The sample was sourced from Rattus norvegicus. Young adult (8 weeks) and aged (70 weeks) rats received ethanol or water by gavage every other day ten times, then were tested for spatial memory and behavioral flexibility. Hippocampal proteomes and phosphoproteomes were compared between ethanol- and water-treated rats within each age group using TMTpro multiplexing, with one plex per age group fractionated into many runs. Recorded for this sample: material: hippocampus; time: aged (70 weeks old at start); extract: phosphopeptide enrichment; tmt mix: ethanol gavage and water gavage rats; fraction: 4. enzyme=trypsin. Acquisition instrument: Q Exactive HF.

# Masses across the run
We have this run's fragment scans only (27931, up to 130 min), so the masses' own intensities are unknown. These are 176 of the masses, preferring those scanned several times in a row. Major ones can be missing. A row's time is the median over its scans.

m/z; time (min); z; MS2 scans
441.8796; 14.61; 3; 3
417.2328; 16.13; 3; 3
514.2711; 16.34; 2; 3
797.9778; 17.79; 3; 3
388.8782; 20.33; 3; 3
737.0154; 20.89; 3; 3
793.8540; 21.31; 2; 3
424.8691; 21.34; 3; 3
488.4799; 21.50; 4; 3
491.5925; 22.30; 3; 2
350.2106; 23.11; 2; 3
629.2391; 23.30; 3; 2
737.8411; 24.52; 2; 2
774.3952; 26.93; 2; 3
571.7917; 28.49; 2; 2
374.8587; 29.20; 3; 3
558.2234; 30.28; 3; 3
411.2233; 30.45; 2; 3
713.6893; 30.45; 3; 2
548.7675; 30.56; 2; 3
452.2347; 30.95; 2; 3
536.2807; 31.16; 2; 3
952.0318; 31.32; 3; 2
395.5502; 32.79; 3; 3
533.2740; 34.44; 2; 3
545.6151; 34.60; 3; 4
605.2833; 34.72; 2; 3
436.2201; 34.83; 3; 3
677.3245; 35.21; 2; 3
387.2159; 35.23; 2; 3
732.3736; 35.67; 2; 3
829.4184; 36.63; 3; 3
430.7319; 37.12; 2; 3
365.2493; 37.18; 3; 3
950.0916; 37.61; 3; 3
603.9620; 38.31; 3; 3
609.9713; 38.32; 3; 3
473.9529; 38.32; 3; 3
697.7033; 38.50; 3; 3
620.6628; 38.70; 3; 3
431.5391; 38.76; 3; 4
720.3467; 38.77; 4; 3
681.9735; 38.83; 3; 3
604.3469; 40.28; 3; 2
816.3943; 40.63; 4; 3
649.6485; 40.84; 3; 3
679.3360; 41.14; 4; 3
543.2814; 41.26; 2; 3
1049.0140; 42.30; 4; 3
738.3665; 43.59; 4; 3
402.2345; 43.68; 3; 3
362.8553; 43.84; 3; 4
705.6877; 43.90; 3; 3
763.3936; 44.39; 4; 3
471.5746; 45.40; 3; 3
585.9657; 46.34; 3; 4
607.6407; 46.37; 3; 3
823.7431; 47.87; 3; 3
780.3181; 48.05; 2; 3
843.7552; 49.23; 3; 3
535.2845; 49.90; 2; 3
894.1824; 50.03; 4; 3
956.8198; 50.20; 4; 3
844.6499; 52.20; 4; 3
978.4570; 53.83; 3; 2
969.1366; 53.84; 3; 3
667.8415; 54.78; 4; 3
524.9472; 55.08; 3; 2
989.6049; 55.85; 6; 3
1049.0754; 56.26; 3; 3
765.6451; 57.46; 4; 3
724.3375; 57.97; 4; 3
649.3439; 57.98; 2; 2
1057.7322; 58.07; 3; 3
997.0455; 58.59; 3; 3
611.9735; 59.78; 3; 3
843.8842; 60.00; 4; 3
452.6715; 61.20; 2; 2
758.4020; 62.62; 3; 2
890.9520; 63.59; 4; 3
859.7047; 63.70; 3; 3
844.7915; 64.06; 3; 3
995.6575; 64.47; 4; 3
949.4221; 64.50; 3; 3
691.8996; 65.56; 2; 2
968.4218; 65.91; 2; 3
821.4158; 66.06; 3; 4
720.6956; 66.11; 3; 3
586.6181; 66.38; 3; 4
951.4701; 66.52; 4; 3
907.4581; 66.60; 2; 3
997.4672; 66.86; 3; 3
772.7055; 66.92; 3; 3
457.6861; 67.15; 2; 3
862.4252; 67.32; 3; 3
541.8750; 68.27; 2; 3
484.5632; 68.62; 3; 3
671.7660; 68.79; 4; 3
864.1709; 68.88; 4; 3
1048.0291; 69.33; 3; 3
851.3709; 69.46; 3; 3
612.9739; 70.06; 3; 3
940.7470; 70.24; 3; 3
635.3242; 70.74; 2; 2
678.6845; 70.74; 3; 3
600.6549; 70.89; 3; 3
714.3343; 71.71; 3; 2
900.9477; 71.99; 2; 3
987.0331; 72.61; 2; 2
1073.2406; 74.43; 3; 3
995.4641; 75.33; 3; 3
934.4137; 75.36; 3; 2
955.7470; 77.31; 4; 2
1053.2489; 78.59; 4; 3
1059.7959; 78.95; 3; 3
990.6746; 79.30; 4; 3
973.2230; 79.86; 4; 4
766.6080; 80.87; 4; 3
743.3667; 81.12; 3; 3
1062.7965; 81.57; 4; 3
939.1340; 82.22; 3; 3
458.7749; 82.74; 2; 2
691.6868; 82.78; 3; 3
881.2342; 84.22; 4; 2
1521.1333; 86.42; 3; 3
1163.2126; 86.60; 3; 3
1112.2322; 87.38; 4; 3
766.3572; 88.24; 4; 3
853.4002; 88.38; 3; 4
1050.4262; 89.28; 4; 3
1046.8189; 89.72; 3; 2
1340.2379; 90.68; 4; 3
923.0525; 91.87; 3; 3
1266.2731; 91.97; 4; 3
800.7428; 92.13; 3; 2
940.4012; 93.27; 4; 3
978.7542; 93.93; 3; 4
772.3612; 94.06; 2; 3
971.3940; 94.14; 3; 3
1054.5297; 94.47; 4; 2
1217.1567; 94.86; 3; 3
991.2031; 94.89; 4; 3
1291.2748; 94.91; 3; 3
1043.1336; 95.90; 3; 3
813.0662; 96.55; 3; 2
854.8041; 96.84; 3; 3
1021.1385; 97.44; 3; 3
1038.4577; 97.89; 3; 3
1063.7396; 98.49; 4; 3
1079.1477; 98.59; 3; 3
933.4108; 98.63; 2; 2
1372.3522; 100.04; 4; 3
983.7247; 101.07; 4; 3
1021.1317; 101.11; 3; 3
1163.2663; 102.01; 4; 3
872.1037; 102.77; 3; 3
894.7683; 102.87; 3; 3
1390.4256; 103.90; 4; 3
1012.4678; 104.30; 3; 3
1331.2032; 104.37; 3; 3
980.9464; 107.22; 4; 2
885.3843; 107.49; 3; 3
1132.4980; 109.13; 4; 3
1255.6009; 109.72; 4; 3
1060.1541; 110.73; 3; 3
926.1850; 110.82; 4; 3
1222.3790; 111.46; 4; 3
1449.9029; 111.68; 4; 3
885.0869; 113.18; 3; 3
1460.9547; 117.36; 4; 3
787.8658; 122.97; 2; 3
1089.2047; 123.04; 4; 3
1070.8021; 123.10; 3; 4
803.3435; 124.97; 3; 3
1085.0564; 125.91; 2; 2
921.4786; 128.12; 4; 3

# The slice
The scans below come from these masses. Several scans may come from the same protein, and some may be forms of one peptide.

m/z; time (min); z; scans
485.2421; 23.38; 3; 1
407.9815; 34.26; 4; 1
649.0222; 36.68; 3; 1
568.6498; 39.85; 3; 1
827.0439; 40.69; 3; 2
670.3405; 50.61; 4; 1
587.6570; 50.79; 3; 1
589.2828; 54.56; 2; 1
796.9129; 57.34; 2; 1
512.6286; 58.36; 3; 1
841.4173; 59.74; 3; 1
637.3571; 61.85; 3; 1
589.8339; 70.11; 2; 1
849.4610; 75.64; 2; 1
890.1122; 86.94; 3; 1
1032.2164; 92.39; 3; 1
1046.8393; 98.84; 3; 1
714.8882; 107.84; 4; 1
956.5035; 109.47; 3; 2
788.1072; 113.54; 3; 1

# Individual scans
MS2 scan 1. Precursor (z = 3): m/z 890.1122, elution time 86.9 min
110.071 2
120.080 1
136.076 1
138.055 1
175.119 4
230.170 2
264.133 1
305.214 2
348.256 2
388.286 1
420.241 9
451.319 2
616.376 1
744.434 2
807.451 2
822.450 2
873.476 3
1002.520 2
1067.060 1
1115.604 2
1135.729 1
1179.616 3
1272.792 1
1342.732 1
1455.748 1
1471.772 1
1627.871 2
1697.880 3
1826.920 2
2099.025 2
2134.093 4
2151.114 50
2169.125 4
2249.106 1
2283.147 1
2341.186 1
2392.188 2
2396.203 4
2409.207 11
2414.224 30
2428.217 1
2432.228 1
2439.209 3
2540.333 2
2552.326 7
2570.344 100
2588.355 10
Leading candidate: [+304.2071]-DPAQS[+79.9663]ASRENLLEEQGSIALR, favoured, 70%; else [+304.2071]-DPAQSAS[+79.9663]RENLLEEQGSIALR, outside chance, 30%
Positional isomers that this scan does not fully resolve.
Labelled peaks (first sequence): {"y1": 175.119, "tag ion": 305.214, "b1": 420.241, "y6": 616.376, "y7": 744.434, "y8": 873.476, "y9": 1002.520, "y10": 1115.604, "y12": 1342.732, "b11-H3PO4": 1455.748, "y13": 1471.772, "y14": 1627.871, "b13-H3PO4": 1697.880, "b14-H3PO4": 1826.920, "b17-H3PO4": 2099.025, "y20-H3PO4": 2151.114, "y20": 2249.106, "b19-H3PO4": 2283.147}

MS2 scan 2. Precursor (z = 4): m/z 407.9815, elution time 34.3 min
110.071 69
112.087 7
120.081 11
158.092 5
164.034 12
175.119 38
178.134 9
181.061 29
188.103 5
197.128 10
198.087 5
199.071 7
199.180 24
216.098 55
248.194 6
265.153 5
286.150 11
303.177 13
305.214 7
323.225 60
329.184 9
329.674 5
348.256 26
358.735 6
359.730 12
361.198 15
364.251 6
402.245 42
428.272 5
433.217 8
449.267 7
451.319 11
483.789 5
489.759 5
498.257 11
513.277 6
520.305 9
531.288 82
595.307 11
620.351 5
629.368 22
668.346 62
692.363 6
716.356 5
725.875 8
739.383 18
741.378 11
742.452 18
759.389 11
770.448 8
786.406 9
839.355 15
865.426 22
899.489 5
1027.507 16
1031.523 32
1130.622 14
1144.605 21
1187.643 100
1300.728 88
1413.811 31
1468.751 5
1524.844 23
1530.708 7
Leading candidate: [+304.2071]-SQLLGSAHEVQR, secure, 99%
Labelled peaks: {"immonium H": 110.071, "immonium R-NH3": 112.087, "y1-NH3": 158.092, "y1": 175.119, "int(GSA-H2O)": 198.087, "int(GSA)": 216.098, "y2-NH3": 286.150, "y2": 303.177, "tag ion": 305.214, "int(LGSA)": 329.184, "a1": 364.251, "y3": 402.245, "y8-H2O++": 433.217, "y9-H2O++": 489.759, "y4-H2O": 513.277, "b2": 520.305, "y4": 531.288, "y5": 668.346, "y6": 739.383, "y8-H2O": 865.426}

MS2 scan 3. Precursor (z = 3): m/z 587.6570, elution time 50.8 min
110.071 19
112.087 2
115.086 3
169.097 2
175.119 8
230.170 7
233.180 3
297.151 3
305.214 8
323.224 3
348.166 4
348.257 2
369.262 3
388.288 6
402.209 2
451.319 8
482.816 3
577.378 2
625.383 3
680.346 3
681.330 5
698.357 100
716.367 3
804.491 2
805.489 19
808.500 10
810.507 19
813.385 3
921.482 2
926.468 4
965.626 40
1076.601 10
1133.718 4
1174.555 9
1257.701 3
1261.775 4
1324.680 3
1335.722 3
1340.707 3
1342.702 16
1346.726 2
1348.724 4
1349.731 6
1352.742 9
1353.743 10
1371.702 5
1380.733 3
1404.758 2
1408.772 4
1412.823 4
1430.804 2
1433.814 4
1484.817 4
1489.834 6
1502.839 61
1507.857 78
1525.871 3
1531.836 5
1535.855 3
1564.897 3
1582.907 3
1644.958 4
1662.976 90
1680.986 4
Leading candidate: [+304.2071]-K[+304.2071]LDPAQS[+79.9663]ASR, uncertain, 60%; else [+304.2071]-K[+304.2071]LDPAQSAS[+79.9663]R, uncertain, 40%
Positional isomers that this scan does not fully resolve.
Labelled peaks (first sequence): {"immonium R-NH3": 112.087, "y1": 175.119, "tag ion": 305.214, "b1++": 369.262, "y4-H3PO4": 402.209, "y7-H3PO4": 698.357, "y8-H3PO4": 813.385, "y9-H3PO4": 926.468, "b3": 965.626, "b5": 1133.718, "b6": 1261.775}

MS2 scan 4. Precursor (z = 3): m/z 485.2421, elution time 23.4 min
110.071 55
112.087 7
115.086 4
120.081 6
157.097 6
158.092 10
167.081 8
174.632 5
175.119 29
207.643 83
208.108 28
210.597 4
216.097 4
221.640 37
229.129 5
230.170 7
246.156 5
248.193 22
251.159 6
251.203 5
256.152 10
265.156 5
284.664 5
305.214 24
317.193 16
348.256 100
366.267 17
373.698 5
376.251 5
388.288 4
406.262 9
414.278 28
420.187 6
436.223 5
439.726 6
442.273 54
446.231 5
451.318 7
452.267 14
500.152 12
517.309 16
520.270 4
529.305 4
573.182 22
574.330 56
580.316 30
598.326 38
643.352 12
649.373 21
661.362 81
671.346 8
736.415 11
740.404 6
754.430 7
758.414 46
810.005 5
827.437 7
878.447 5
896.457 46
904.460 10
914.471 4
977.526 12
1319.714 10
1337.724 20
Leading candidate: [+304.2071]-HSS[+79.9663]PSGTVAAR, secure, 98%
Labelled peaks: {"immonium H": 110.071, "immonium R-NH3": 112.087, "y1-NH3": 158.092, "y1": 175.119, "b1++": 221.640, "y2-NH3": 229.129, "y2": 246.156, "b2-H2O++": 256.152, "b2++": 265.156, "tag ion": 305.214, "y3": 317.193, "a1": 414.278, "b1": 442.273, "y5": 517.309, "b2": 529.305, "y6": 574.330, "b3-H3PO4": 598.326, "y7-H2O": 643.352, "y7": 661.362, "y8-H2O": 740.404, "y8": 758.414, "y9-H3PO4": 827.437, "y10-H3PO4": 914.471}

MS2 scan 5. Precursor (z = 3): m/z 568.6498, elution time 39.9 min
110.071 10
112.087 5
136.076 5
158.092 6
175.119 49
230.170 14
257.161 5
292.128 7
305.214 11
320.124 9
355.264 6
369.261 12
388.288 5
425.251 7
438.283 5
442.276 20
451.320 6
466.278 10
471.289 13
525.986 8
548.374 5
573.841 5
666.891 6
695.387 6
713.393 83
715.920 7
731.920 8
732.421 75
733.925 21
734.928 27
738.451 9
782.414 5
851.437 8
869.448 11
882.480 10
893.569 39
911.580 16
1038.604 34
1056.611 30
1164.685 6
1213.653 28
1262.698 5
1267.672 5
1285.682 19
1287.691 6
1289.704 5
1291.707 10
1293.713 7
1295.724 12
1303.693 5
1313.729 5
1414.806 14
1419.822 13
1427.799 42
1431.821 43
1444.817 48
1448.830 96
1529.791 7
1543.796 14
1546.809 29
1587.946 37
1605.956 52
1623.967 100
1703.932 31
Leading candidate: [+304.2071]-K[+304.2071]SS[+79.9663]PSSPAVR, favoured, 65%; else [+304.2071]-K[+304.2071]SSPSS[+79.9663]PAVR, outside chance, 25%; else [+304.2071]-K[+304.2071]SSPS[+79.9663]SPAVR, outside chance, 5%
Positional isomers that this scan does not fully resolve.
Labelled peaks (first sequence): {"immonium R-NH3": 112.087, "y1-NH3": 158.092, "y1": 175.119, "y2-NH3": 257.161, "tag ion": 305.214, "b1++": 369.261, "y4-NH3": 425.251, "y4": 442.276, "b8-H3PO4++": 666.891, "y7-H2O": 695.387, "y7": 713.393, "y8-H3PO4": 782.414, "y9-H3PO4": 869.448, "b3-H3PO4": 893.569, "b6-H3PO4": 1164.685, "b9-H3PO4": 1431.821, "parent": 1703.932}

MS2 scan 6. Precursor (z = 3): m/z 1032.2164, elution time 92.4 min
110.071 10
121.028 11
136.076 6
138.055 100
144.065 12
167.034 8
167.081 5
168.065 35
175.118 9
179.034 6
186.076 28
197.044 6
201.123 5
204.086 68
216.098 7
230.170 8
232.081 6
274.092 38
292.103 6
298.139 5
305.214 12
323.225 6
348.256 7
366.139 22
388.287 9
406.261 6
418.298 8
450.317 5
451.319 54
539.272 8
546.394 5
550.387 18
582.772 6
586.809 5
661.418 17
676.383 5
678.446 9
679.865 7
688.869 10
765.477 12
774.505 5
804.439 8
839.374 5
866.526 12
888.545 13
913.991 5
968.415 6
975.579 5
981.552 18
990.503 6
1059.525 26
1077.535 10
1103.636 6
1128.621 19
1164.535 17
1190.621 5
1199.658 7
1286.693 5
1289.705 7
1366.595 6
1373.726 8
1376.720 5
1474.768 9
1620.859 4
Leading candidate: LK[+304.2071]DLNSQADSLMTSSAFDTSQVK[+304.2071], secure, 99%
Labelled peaks: {"tag ion": 305.214, "y1": 451.319, "b2": 546.394, "y2": 550.387, "b3": 661.418, "y3": 678.446, "b10-H2O++": 679.865, "b10++": 688.869, "y4": 765.477, "b4": 774.505, "y5": 866.526, "b5": 888.545, "b6": 975.579, "y6": 981.552, "b7": 1103.636, "y7": 1128.621, "y8": 1199.658, "y9": 1286.693, "b9": 1289.705, "y10": 1373.726, "b10": 1376.720, "y11": 1474.768, "b12": 1620.859}

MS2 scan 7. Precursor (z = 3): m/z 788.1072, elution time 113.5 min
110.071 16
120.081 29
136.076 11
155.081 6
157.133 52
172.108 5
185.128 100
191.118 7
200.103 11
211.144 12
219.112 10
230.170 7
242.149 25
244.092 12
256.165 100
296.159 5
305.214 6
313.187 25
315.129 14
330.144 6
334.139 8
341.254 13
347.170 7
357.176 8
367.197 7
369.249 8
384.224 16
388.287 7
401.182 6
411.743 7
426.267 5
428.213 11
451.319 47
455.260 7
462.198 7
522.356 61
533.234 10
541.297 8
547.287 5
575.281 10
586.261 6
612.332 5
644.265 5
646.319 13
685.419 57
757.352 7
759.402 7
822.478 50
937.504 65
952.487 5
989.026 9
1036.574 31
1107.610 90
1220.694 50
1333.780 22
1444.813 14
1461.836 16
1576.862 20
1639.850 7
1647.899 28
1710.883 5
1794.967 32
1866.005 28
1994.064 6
Leading candidate: IAALQAFADQLIAVDHYAK[+304.2071], secure, 99%
Labelled peaks: {"immonium H": 110.071, "immonium F": 120.081, "immonium Y": 136.076, "a2": 157.133, "int(QA-CO)": 172.108, "b2": 185.128, "int(AF-CO)": 191.118, "int(QA)": 200.103, "int(AF)": 219.112, "int(LQ)": 242.149, "int(DQ)": 244.092, "b3": 256.165, "tag ion": 305.214, "int(ALQ)": 313.187, "int(ADQ)": 315.129, "int(FAD)": 334.139, "a4": 341.254, "int(QAF)": 347.170, "int(DQL)": 357.176, "b4": 369.249, "int(AALQ)": 384.224, "y4++": 411.743, "int(QLIA)": 426.267, "int(ADQL)": 428.213, "y1": 451.319, "int(FADQ)": 462.198, "y2": 522.356, "y3": 685.419, "y4": 822.478, "y5": 937.504, "y15-NH3++": 989.026, "y6": 1036.574, "y7": 1107.610, "y8": 1220.694, "y9": 1333.780, "y10-NH3": 1444.813, "y10": 1461.836, "y11": 1576.862, "y12": 1647.899, "y13": 1794.967, "y14": 1866.005, "y15": 1994.064}

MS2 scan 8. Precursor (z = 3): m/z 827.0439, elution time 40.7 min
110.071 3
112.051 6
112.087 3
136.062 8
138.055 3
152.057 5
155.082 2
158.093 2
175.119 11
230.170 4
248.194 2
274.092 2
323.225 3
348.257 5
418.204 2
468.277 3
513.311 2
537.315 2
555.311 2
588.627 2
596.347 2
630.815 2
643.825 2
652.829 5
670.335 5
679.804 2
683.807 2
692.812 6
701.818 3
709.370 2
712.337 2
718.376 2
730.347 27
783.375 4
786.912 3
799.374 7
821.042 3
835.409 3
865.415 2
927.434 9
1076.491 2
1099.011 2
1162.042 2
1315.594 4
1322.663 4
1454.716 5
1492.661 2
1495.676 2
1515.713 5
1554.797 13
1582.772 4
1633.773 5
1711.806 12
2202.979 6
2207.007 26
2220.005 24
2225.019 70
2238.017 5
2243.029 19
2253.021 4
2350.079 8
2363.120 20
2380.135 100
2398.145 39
Leading candidate: [+304.2071]-YSDEQLNSGRQS[+79.9663]PSQNER, probable, 90%
Labelled peaks: {"immonium R-NH3": 112.087, "y1-NH3": 158.093, "y1": 175.119, "y3": 418.204, "b1": 468.277, "b2": 555.311, "b3": 670.335, "y6-H2O": 712.337, "y6": 730.347, "b11-NH3++": 783.375, "b4": 799.374, "parent-H2O+++": 821.042, "b5": 927.434, "b10": 1454.716, "b11": 1582.772, "y15-H3PO4": 1711.806, "b17-H3PO4": 2207.007}

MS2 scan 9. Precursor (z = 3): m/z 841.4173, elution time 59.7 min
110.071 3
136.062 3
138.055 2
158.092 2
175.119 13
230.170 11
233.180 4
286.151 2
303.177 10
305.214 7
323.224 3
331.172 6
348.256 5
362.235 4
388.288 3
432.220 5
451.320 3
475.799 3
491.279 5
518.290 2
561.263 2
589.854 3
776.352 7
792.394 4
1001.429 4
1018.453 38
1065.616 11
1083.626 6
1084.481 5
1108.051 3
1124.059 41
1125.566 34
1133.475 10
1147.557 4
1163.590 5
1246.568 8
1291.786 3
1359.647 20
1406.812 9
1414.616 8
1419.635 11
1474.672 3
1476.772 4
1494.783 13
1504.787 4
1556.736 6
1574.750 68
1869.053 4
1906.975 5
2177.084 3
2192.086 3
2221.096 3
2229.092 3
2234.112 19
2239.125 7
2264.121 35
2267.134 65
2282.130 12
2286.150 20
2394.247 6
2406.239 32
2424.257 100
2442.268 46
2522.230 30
Leading candidate: [+304.2071]-GS[+79.9663]SK[+304.2071]DLLDNQSQEEQR, uncertain, 55%; else [+304.2071]-GSS[+79.9663]K[+304.2071]DLLDNQSQEEQR, uncertain, 40%
Positional isomers that this scan does not fully resolve.
Labelled peaks (first sequence): {"y1-NH3": 158.092, "y1": 175.119, "y2-NH3": 286.151, "y2": 303.177, "tag ion": 305.214, "b1": 362.235, "y3": 432.220, "b4-H3PO4++": 475.799, "b3-H3PO4": 518.290, "y4": 561.263, "b6-H3PO4++": 589.854, "y6": 776.352, "y8-NH3": 1001.429, "y8": 1018.453, "b5-H3PO4": 1065.616, "b15-H3PO4++": 1125.566, "y9": 1133.475, "b5": 1163.590, "y10": 1246.568, "b7-H3PO4": 1291.786, "y11": 1359.647, "b8-H3PO4": 1406.812, "y12": 1474.672, "b8": 1504.787, "y13": 1906.975, "parent": 2522.230}

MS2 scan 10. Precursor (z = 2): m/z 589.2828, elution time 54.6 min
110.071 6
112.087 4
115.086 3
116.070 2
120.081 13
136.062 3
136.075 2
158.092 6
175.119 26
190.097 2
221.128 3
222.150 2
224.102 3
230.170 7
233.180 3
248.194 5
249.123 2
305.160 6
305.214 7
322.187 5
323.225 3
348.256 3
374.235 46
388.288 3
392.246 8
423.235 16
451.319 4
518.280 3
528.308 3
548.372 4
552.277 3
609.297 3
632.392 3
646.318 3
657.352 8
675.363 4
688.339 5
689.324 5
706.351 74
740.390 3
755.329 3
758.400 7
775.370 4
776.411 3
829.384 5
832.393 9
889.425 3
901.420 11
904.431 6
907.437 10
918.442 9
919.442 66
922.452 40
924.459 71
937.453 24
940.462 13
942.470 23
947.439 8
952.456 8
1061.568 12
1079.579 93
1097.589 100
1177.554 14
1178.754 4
Leading candidate: [+304.2071]-S[+79.9663]PGETFR, secure, 99%
Labelled peaks: {"immonium R-NH3": 112.087, "immonium F": 120.081, "y1-NH3": 158.092, "y1": 175.119, "y2-NH3": 305.160, "tag ion": 305.214, "y2": 322.187, "y3": 423.235, "b3-H3PO4": 528.308, "y4": 552.277, "y5": 609.297, "b4-H3PO4": 657.352, "y6-H2O": 688.339, "y6-NH3": 689.324, "y6": 706.351, "b4": 755.329, "b5-H3PO4": 758.400, "parent": 1177.554}

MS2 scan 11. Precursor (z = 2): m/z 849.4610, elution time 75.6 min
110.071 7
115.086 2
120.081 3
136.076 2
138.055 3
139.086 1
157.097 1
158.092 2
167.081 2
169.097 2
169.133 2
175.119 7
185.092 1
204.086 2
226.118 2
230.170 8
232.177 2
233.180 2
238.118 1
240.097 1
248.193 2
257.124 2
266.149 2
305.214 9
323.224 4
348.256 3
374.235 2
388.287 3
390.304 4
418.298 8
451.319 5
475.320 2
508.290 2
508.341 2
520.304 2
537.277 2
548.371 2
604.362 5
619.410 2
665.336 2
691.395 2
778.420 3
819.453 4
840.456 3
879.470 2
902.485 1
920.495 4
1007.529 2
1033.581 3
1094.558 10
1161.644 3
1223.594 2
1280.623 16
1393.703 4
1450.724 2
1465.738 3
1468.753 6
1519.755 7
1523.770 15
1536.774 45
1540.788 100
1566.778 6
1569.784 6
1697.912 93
Leading candidate: [+304.2071]-LGESQTLQQFSR, secure, 99%
Labelled peaks: {"immonium F": 120.081, "y1-NH3": 158.092, "y1": 175.119, "tag ion": 305.214, "a1": 390.304, "b1": 418.298, "b2": 475.320, "y4": 537.277, "b3": 604.362, "y5": 665.336, "b4": 691.395, "y6": 778.420, "b5": 819.453, "parent-H2O++": 840.456, "y7": 879.470, "b6-H2O": 902.485, "b6": 920.495, "y8": 1007.529, "b7": 1033.581, "y9": 1094.558, "b8": 1161.644, "y10": 1223.594, "y11": 1280.623, "parent": 1697.912}

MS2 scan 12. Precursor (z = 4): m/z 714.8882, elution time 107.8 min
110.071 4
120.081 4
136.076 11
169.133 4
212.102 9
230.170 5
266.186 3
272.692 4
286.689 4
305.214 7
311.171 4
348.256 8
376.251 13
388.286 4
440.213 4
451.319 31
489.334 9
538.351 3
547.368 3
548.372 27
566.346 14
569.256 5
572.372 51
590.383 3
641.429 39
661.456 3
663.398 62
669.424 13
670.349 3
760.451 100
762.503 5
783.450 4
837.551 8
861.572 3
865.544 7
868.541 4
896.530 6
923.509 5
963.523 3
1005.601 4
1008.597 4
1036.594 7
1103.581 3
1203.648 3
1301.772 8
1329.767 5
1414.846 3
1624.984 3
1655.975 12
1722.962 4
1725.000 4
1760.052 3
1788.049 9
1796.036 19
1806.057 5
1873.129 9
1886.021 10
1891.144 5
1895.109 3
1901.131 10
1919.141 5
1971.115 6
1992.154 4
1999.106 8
Leading candidate: [+304.2071]-AIT[+79.9663]PPVAS[+79.9663]PVGRPLYLPPDK[+304.2071], secure, 99%
Labelled peaks: {"immonium Y": 136.076, "tag ion": 305.214, "a1": 348.256, "b1": 376.251, "y1": 451.319, "b2": 489.334, "y2": 566.346, "b3-H3PO4": 572.372, "y3": 663.398, "b4-H3PO4": 669.424, "b3": 670.349, "y4": 760.451, "b6-H3PO4": 865.544, "b6": 963.523, "y6": 1036.594, "b8-H3PO4": 1103.581, "y12": 1655.975, "b14-H3PO4": 1722.962, "y13-H3PO4": 1725.000, "y14-H3PO4": 1796.036, "b15-H3PO4": 1886.021, "y15-H3PO4": 1895.109, "y16-H3PO4": 1992.154, "b16-H3PO4": 1999.106}

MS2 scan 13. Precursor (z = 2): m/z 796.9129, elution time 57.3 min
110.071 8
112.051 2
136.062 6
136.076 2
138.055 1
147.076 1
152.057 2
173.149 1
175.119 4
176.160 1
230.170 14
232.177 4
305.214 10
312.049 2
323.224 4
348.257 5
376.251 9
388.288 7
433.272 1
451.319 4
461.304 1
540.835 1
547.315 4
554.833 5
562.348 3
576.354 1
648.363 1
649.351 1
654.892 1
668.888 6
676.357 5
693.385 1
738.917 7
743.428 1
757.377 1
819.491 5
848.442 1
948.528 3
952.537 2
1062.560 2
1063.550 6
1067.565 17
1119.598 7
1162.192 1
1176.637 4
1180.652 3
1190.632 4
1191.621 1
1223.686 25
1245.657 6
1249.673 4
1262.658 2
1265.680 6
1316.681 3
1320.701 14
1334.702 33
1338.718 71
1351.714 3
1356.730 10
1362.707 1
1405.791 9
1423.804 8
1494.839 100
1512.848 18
Leading candidate: [+304.2071]-AGNEK[+304.2071]DIS[+79.9663]A, probable, 95%
Labelled peaks: {"tag ion": 305.214, "a1": 348.257, "b1": 376.251, "b2": 433.272, "b3": 547.315, "b5++": 554.833, "a4": 648.363, "b7++": 668.888, "b4": 676.357, "y5-H3PO4": 819.491, "y6-H3PO4": 948.528, "y8-H3PO4": 1119.598, "b6": 1223.686, "b8-H3PO4": 1405.791}

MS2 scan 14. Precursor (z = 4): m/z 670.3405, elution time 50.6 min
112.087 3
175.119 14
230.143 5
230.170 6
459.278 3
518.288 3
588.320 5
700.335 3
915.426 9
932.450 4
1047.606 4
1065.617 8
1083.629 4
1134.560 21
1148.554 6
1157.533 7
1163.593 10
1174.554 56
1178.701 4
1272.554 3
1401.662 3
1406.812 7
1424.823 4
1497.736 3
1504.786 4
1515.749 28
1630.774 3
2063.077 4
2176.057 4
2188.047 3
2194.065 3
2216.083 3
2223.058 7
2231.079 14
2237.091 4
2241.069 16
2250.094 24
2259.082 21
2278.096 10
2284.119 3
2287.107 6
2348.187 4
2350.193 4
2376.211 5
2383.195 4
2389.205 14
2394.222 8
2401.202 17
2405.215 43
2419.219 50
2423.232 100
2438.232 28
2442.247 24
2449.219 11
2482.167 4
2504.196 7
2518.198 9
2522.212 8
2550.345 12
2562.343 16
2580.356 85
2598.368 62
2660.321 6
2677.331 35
Leading candidate: [+304.2071]-GS[+79.9663]SK[+304.2071]DLLDNQSQEEQRR, uncertain, 60%; else [+304.2071]-GSS[+79.9663]K[+304.2071]DLLDNQSQEEQRR, outside chance, 35%
Positional isomers that this scan does not fully resolve.
Labelled peaks (first sequence): {"immonium R-NH3": 112.087, "y1": 175.119, "y3++": 230.143, "y3": 459.278, "b3-H3PO4": 518.288, "y4": 588.320, "y5-NH3": 700.335, "y7-NH3": 915.426, "y7": 932.450, "b5-H3PO4": 1065.617, "y9-NH3": 1157.533, "b5": 1163.593, "y9": 1174.554, "b6-H3PO4": 1178.701, "y10-NH3": 1272.554, "b8-H3PO4": 1406.812, "y12-H2O": 1497.736, "b8": 1504.786, "y12": 1515.749, "y13": 1630.774, "y14": 2063.077}

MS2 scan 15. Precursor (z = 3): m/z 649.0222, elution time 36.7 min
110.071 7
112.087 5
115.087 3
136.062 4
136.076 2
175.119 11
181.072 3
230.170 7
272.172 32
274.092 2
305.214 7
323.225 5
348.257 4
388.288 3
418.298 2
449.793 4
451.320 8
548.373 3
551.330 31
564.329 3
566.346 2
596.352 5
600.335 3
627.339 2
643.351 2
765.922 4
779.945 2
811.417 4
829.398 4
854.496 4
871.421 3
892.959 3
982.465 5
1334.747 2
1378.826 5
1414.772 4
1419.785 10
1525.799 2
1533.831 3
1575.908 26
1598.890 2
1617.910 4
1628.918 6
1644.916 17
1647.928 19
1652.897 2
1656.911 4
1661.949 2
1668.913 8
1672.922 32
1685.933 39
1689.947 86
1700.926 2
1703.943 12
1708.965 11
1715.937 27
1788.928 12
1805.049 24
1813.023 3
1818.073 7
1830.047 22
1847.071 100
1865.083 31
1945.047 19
Leading candidate: [+304.2071]-LK[+304.2071]GEGERQS[+79.9663]PR, probable, 90%
Labelled peaks: {"immonium R-NH3": 112.087, "y1": 175.119, "y2": 272.172, "tag ion": 305.214, "b1": 418.298, "parent-NH3+++": 643.351, "y7-H3PO4": 811.417, "b7": 1378.826, "b9-H3PO4": 1575.908, "parent": 1945.047}

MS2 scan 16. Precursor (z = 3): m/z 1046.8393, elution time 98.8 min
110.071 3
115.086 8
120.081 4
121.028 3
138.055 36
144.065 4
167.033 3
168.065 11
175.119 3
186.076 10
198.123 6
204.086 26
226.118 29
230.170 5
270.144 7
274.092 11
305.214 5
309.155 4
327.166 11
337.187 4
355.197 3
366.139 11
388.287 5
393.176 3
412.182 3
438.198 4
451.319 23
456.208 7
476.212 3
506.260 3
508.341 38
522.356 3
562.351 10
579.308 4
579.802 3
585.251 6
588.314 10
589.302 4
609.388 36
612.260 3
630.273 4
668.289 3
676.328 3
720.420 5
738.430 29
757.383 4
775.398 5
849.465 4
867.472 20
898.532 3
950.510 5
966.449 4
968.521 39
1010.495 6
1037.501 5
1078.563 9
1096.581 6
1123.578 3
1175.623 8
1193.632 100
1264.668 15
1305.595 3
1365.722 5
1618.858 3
Leading candidate: no peptide assigned

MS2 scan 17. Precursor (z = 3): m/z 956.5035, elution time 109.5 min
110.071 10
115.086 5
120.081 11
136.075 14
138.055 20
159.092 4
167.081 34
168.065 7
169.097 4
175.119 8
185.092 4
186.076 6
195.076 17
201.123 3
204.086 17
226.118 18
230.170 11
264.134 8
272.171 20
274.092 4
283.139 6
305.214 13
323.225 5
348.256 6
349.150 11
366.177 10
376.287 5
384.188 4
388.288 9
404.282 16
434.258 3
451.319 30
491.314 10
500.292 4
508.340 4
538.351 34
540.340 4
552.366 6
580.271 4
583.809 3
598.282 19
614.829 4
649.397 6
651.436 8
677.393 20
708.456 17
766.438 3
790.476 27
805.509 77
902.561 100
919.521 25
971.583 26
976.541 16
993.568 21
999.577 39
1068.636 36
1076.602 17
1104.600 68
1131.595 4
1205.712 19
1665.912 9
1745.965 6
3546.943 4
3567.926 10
Leading candidate: [+304.2071]-VSWLEGQPQGTVDPS[+79.9663]PPGLSK[+304.2071], secure, 99%
Labelled peaks: {"immonium W": 159.092, "int(TV)": 201.123, "int(QP)": 226.118, "int(GQP)": 283.139, "tag ion": 305.214, "a1": 376.287, "int(PQGT)": 384.188, "b1": 404.282, "y1": 451.319, "b2": 491.314, "y2": 538.351, "y8++": 583.809, "int(PQGTVD)": 598.282, "a3": 649.397, "y3": 651.436, "b3": 677.393, "y4": 708.456, "b4": 790.476, "y5": 805.509, "y6": 902.561, "b5": 919.521, "y7-H3PO4": 971.583, "b6": 976.541, "y8-H3PO4": 1068.636, "a7": 1076.602, "b7": 1104.600, "y14-H3PO4": 1665.912}

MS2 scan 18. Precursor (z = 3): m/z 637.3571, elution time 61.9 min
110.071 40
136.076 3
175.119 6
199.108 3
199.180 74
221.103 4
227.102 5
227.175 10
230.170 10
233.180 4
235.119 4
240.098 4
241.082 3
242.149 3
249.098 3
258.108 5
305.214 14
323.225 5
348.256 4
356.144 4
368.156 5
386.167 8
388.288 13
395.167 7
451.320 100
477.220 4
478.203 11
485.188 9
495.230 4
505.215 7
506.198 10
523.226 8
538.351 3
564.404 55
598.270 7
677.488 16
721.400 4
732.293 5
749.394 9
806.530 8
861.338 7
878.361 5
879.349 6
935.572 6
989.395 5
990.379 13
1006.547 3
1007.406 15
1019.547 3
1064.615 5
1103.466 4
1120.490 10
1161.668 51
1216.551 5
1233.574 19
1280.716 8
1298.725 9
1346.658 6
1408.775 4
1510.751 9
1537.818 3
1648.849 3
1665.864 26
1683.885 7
Leading candidate: LIQEQHPEEELIK[+304.2071], secure, 99%
Labelled peaks: {"immonium H": 110.071, "int(PE-CO)": 199.108, "a2": 199.180, "int(PE)": 227.102, "b2": 227.175, "int(HP)": 235.119, "int(QE-H2O)": 240.098, "int(IQ)": 242.149, "int(QE)": 258.108, "tag ion": 305.214, "int(PEE)": 356.144, "int(QEQ-H2O)": 368.156, "int(QEQ)": 386.167, "int(EQH)": 395.167, "y1": 451.320, "int(PEEE)": 485.188, "int(QEQH)": 523.226, "y2": 564.404, "int(PEEEL)": 598.270, "y3": 677.488, "a6": 721.400, "b6": 749.394, "y4": 806.530, "y5": 935.572, "y6": 1064.615, "y7": 1161.668, "b10-NH3": 1216.551, "b10": 1233.574, "y8-H2O": 1280.716, "y8": 1298.725, "b11": 1346.658, "y9-H2O": 1408.775, "y10-H2O": 1537.818, "y11-H2O": 1665.864, "y11": 1683.885}

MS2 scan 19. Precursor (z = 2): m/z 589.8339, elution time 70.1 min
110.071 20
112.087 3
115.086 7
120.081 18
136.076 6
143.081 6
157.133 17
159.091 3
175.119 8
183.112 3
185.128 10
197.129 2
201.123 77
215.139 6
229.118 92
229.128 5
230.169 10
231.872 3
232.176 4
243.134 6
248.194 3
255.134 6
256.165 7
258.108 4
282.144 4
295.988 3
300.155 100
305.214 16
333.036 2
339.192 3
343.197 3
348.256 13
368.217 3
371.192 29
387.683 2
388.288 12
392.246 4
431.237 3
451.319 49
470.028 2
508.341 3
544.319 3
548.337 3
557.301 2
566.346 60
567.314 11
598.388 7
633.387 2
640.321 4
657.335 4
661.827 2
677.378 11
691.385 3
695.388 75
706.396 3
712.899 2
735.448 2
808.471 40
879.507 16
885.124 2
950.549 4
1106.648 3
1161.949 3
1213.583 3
Leading candidate: DLAALEDK[+304.2071], secure, 99%
Labelled peaks: {"int(AA-CO)": 115.086, "int(AA)": 143.081, "int(LA-CO)": 157.133, "int(LA)": 185.128, "a2": 201.123, "int(LE-CO)": 215.139, "b2": 229.118, "int(LE)": 243.134, "int(LAA)": 256.165, "b3-H2O": 282.144, "b3": 300.155, "tag ion": 305.214, "a4": 343.197, "b4": 371.192, "y1": 451.319, "y2-H2O": 548.337, "y2": 566.346, "y3-H2O": 677.378, "y3": 695.388, "y4": 808.471, "y5": 879.507, "y6": 950.549}

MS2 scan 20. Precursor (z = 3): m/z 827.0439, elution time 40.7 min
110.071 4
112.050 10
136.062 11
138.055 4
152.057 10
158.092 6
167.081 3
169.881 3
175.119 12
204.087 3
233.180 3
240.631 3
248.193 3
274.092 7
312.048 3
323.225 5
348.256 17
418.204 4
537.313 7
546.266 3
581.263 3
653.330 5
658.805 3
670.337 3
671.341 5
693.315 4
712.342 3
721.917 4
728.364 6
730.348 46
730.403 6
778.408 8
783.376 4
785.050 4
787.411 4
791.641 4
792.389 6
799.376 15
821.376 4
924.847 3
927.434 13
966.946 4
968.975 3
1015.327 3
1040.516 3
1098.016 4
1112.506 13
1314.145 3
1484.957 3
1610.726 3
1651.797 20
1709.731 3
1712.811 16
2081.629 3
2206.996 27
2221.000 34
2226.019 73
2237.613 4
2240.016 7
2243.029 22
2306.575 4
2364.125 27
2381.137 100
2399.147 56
The same precursor as scan 8 and at about the same time. Shared peaks include scan 8's b3, b4, b5, y1, y3 and y6.
Leading candidate: [+304.2071]-YSDEQLNSGRQS[+79.9663]PSQNER, probable, 85%
Labelled peaks: {"y1-NH3": 158.092, "y1": 175.119, "y3": 418.204, "y4": 546.266, "b3": 670.337, "y6-H2O": 712.342, "y6": 730.348, "b11-NH3++": 783.376, "b4": 799.376, "parent-NH3+++": 821.376, "b5": 927.434, "b6": 1040.516, "b12-H3PO4": 1651.797, "b17-H3PO4": 2206.996}

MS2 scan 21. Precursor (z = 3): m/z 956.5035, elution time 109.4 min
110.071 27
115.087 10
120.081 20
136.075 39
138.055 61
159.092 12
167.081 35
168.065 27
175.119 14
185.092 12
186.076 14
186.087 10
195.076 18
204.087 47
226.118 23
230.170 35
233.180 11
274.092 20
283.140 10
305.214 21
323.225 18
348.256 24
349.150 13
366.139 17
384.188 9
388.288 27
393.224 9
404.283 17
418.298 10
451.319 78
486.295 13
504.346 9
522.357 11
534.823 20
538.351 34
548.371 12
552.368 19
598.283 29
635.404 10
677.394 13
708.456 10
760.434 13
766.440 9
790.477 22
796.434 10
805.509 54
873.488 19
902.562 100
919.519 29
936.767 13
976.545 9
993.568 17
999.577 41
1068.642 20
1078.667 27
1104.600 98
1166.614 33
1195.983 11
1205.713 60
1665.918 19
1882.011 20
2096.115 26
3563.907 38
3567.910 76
The same precursor as scan 17 and at about the same time. Shared peaks include that scan's b5, b6, b7, y1, y2, y4, y5 and y6.
Leading candidate: [+304.2071]-VSWLEGQPQGTVDPS[+79.9663]PPGLSK[+304.2071], secure, 99%
Labelled peaks: {"immonium W": 159.092, "int(GQP)": 283.140, "tag ion": 305.214, "int(PQGT)": 384.188, "b1": 404.283, "y1": 451.319, "y7-H3PO4++": 486.295, "y8-H3PO4++": 534.823, "y2": 538.351, "int(PQGTVD)": 598.283, "b3": 677.394, "y4": 708.456, "b4": 790.477, "y5": 805.509, "y6": 902.562, "b5": 919.519, "b6": 976.545, "y8-H3PO4": 1068.642, "b7": 1104.600, "y8": 1166.614, "y14-H3PO4": 1665.918}

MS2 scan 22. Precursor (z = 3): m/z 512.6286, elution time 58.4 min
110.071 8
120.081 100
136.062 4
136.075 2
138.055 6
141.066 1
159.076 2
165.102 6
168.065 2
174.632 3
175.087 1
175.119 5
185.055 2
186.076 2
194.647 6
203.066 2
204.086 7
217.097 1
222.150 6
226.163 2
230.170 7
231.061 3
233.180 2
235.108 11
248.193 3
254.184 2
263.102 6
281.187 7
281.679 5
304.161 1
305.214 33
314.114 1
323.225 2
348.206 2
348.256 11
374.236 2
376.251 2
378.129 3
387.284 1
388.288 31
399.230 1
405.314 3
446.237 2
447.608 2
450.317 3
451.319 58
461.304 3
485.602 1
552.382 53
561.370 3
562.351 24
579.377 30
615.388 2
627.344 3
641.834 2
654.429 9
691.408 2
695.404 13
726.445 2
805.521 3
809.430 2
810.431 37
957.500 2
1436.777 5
Leading candidate: K[+304.2071]FDDFQK[+304.2071], outside chance, 25%
Labelled peaks: {"immonium F": 120.081, "int(DD-CO)": 203.066, "y1++": 226.163, "int(DD)": 231.061, "int(FD-CO)": 235.108, "int(FD)": 263.102, "y2-NH3++": 281.679, "tag ion": 305.214, "b3++": 348.206, "int(FDD)": 378.129, "a1": 405.314, "y1": 451.319, "a2": 552.382, "y2-H2O": 561.370, "y2-NH3": 562.351, "y2": 579.377, "b3": 695.404, "y3": 726.445, "b4": 810.431, "b5": 957.500}

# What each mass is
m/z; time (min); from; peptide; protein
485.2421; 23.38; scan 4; [+304.2071]-HSS[+79.9663]PSGTVAAR; Apc
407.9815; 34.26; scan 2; [+304.2071]-SQLLGSAHEVQR; Sptan1
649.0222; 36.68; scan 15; [+304.2071]-LK[+304.2071]GEGERQS[+79.9663]PR; a variant or close relative of Apc
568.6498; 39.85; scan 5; [+304.2071]-K[+304.2071]SS[+79.9663]PSSPAVR (site uncertain); Trappc14
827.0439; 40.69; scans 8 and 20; [+304.2071]-YSDEQLNSGRQS[+79.9663]PSQNER; Apc
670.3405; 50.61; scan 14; [+304.2071]-GS[+79.9663]SK[+304.2071]DLLDNQSQEEQRR (site uncertain); Eif4g3
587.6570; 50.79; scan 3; [+304.2071]-K[+304.2071]LDPAQS[+79.9663]ASR (site uncertain); Sptan1
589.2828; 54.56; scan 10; [+304.2071]-S[+79.9663]PGETFR; Trappc14
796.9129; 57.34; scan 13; [+304.2071]-AGNEK[+304.2071]DIS[+79.9663]A; Cdc37
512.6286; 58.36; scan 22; K[+304.2071]FDDFQK[+304.2071] (only a guess); Sptan1, if the peptide is right
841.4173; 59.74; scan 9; [+304.2071]-GS[+79.9663]SK[+304.2071]DLLDNQSQEEQR (site uncertain); Eif4g3
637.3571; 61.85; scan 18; LIQEQHPEEELIK[+304.2071]; Sptan1
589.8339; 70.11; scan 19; DLAALEDK[+304.2071]; Sptan1
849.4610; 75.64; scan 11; [+304.2071]-LGESQTLQQFSR; Sptan1
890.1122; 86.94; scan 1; [+304.2071]-DPAQS[+79.9663]ASRENLLEEQGSIALR (site uncertain); Sptan1
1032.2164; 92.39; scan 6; LK[+304.2071]DLNSQADSLMTSSAFDTSQVK[+304.2071]; Sptan1
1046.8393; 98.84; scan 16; no label; -
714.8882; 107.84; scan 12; [+304.2071]-AIT[+79.9663]PPVAS[+79.9663]PVGRPLYLPPDK[+304.2071]; Trappc14
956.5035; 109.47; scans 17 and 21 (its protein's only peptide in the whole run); [+304.2071]-VSWLEGQPQGTVDPS[+79.9663]PPGLSK[+304.2071]; Dnajc17 (rests on one peptide)
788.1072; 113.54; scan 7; IAALQAFADQLIAVDHYAK[+304.2071]; Sptan1

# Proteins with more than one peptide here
- Scans 1, 2, 3, 6, 7, 11, 18 and 19: 8 peptides of Spectrin alpha chain, non-erythrocytic 1 (Sptan1, P16086). These scans cover residues 215-227, 303-310, 1023-1045, 1226-1237, 1501-1519, 1547-1558 and 1714-1736 of its 2472 residues. Scan 22 may belong here too.
- Scans 4, 8, 15 and 20: 3 peptides of Adenomatous polyposis coli protein (Apc, P70478) or of its close relatives.
- Scans 5, 10 and 12: 3 peptides of Trafficking protein particle complex subunit 14 (Trappc14, A0A0G2KAX2). These scans cover residues 197-203, 493-502 and 539-558 of its 580 residues.
- Scans 9 and 14: 2 peptides of Eukaryotic translation initiation factor 4 gamma, 3 (Eif4g3, A0A0G2JY73). These scans cover residues 1184-1200 of its 1614 residues.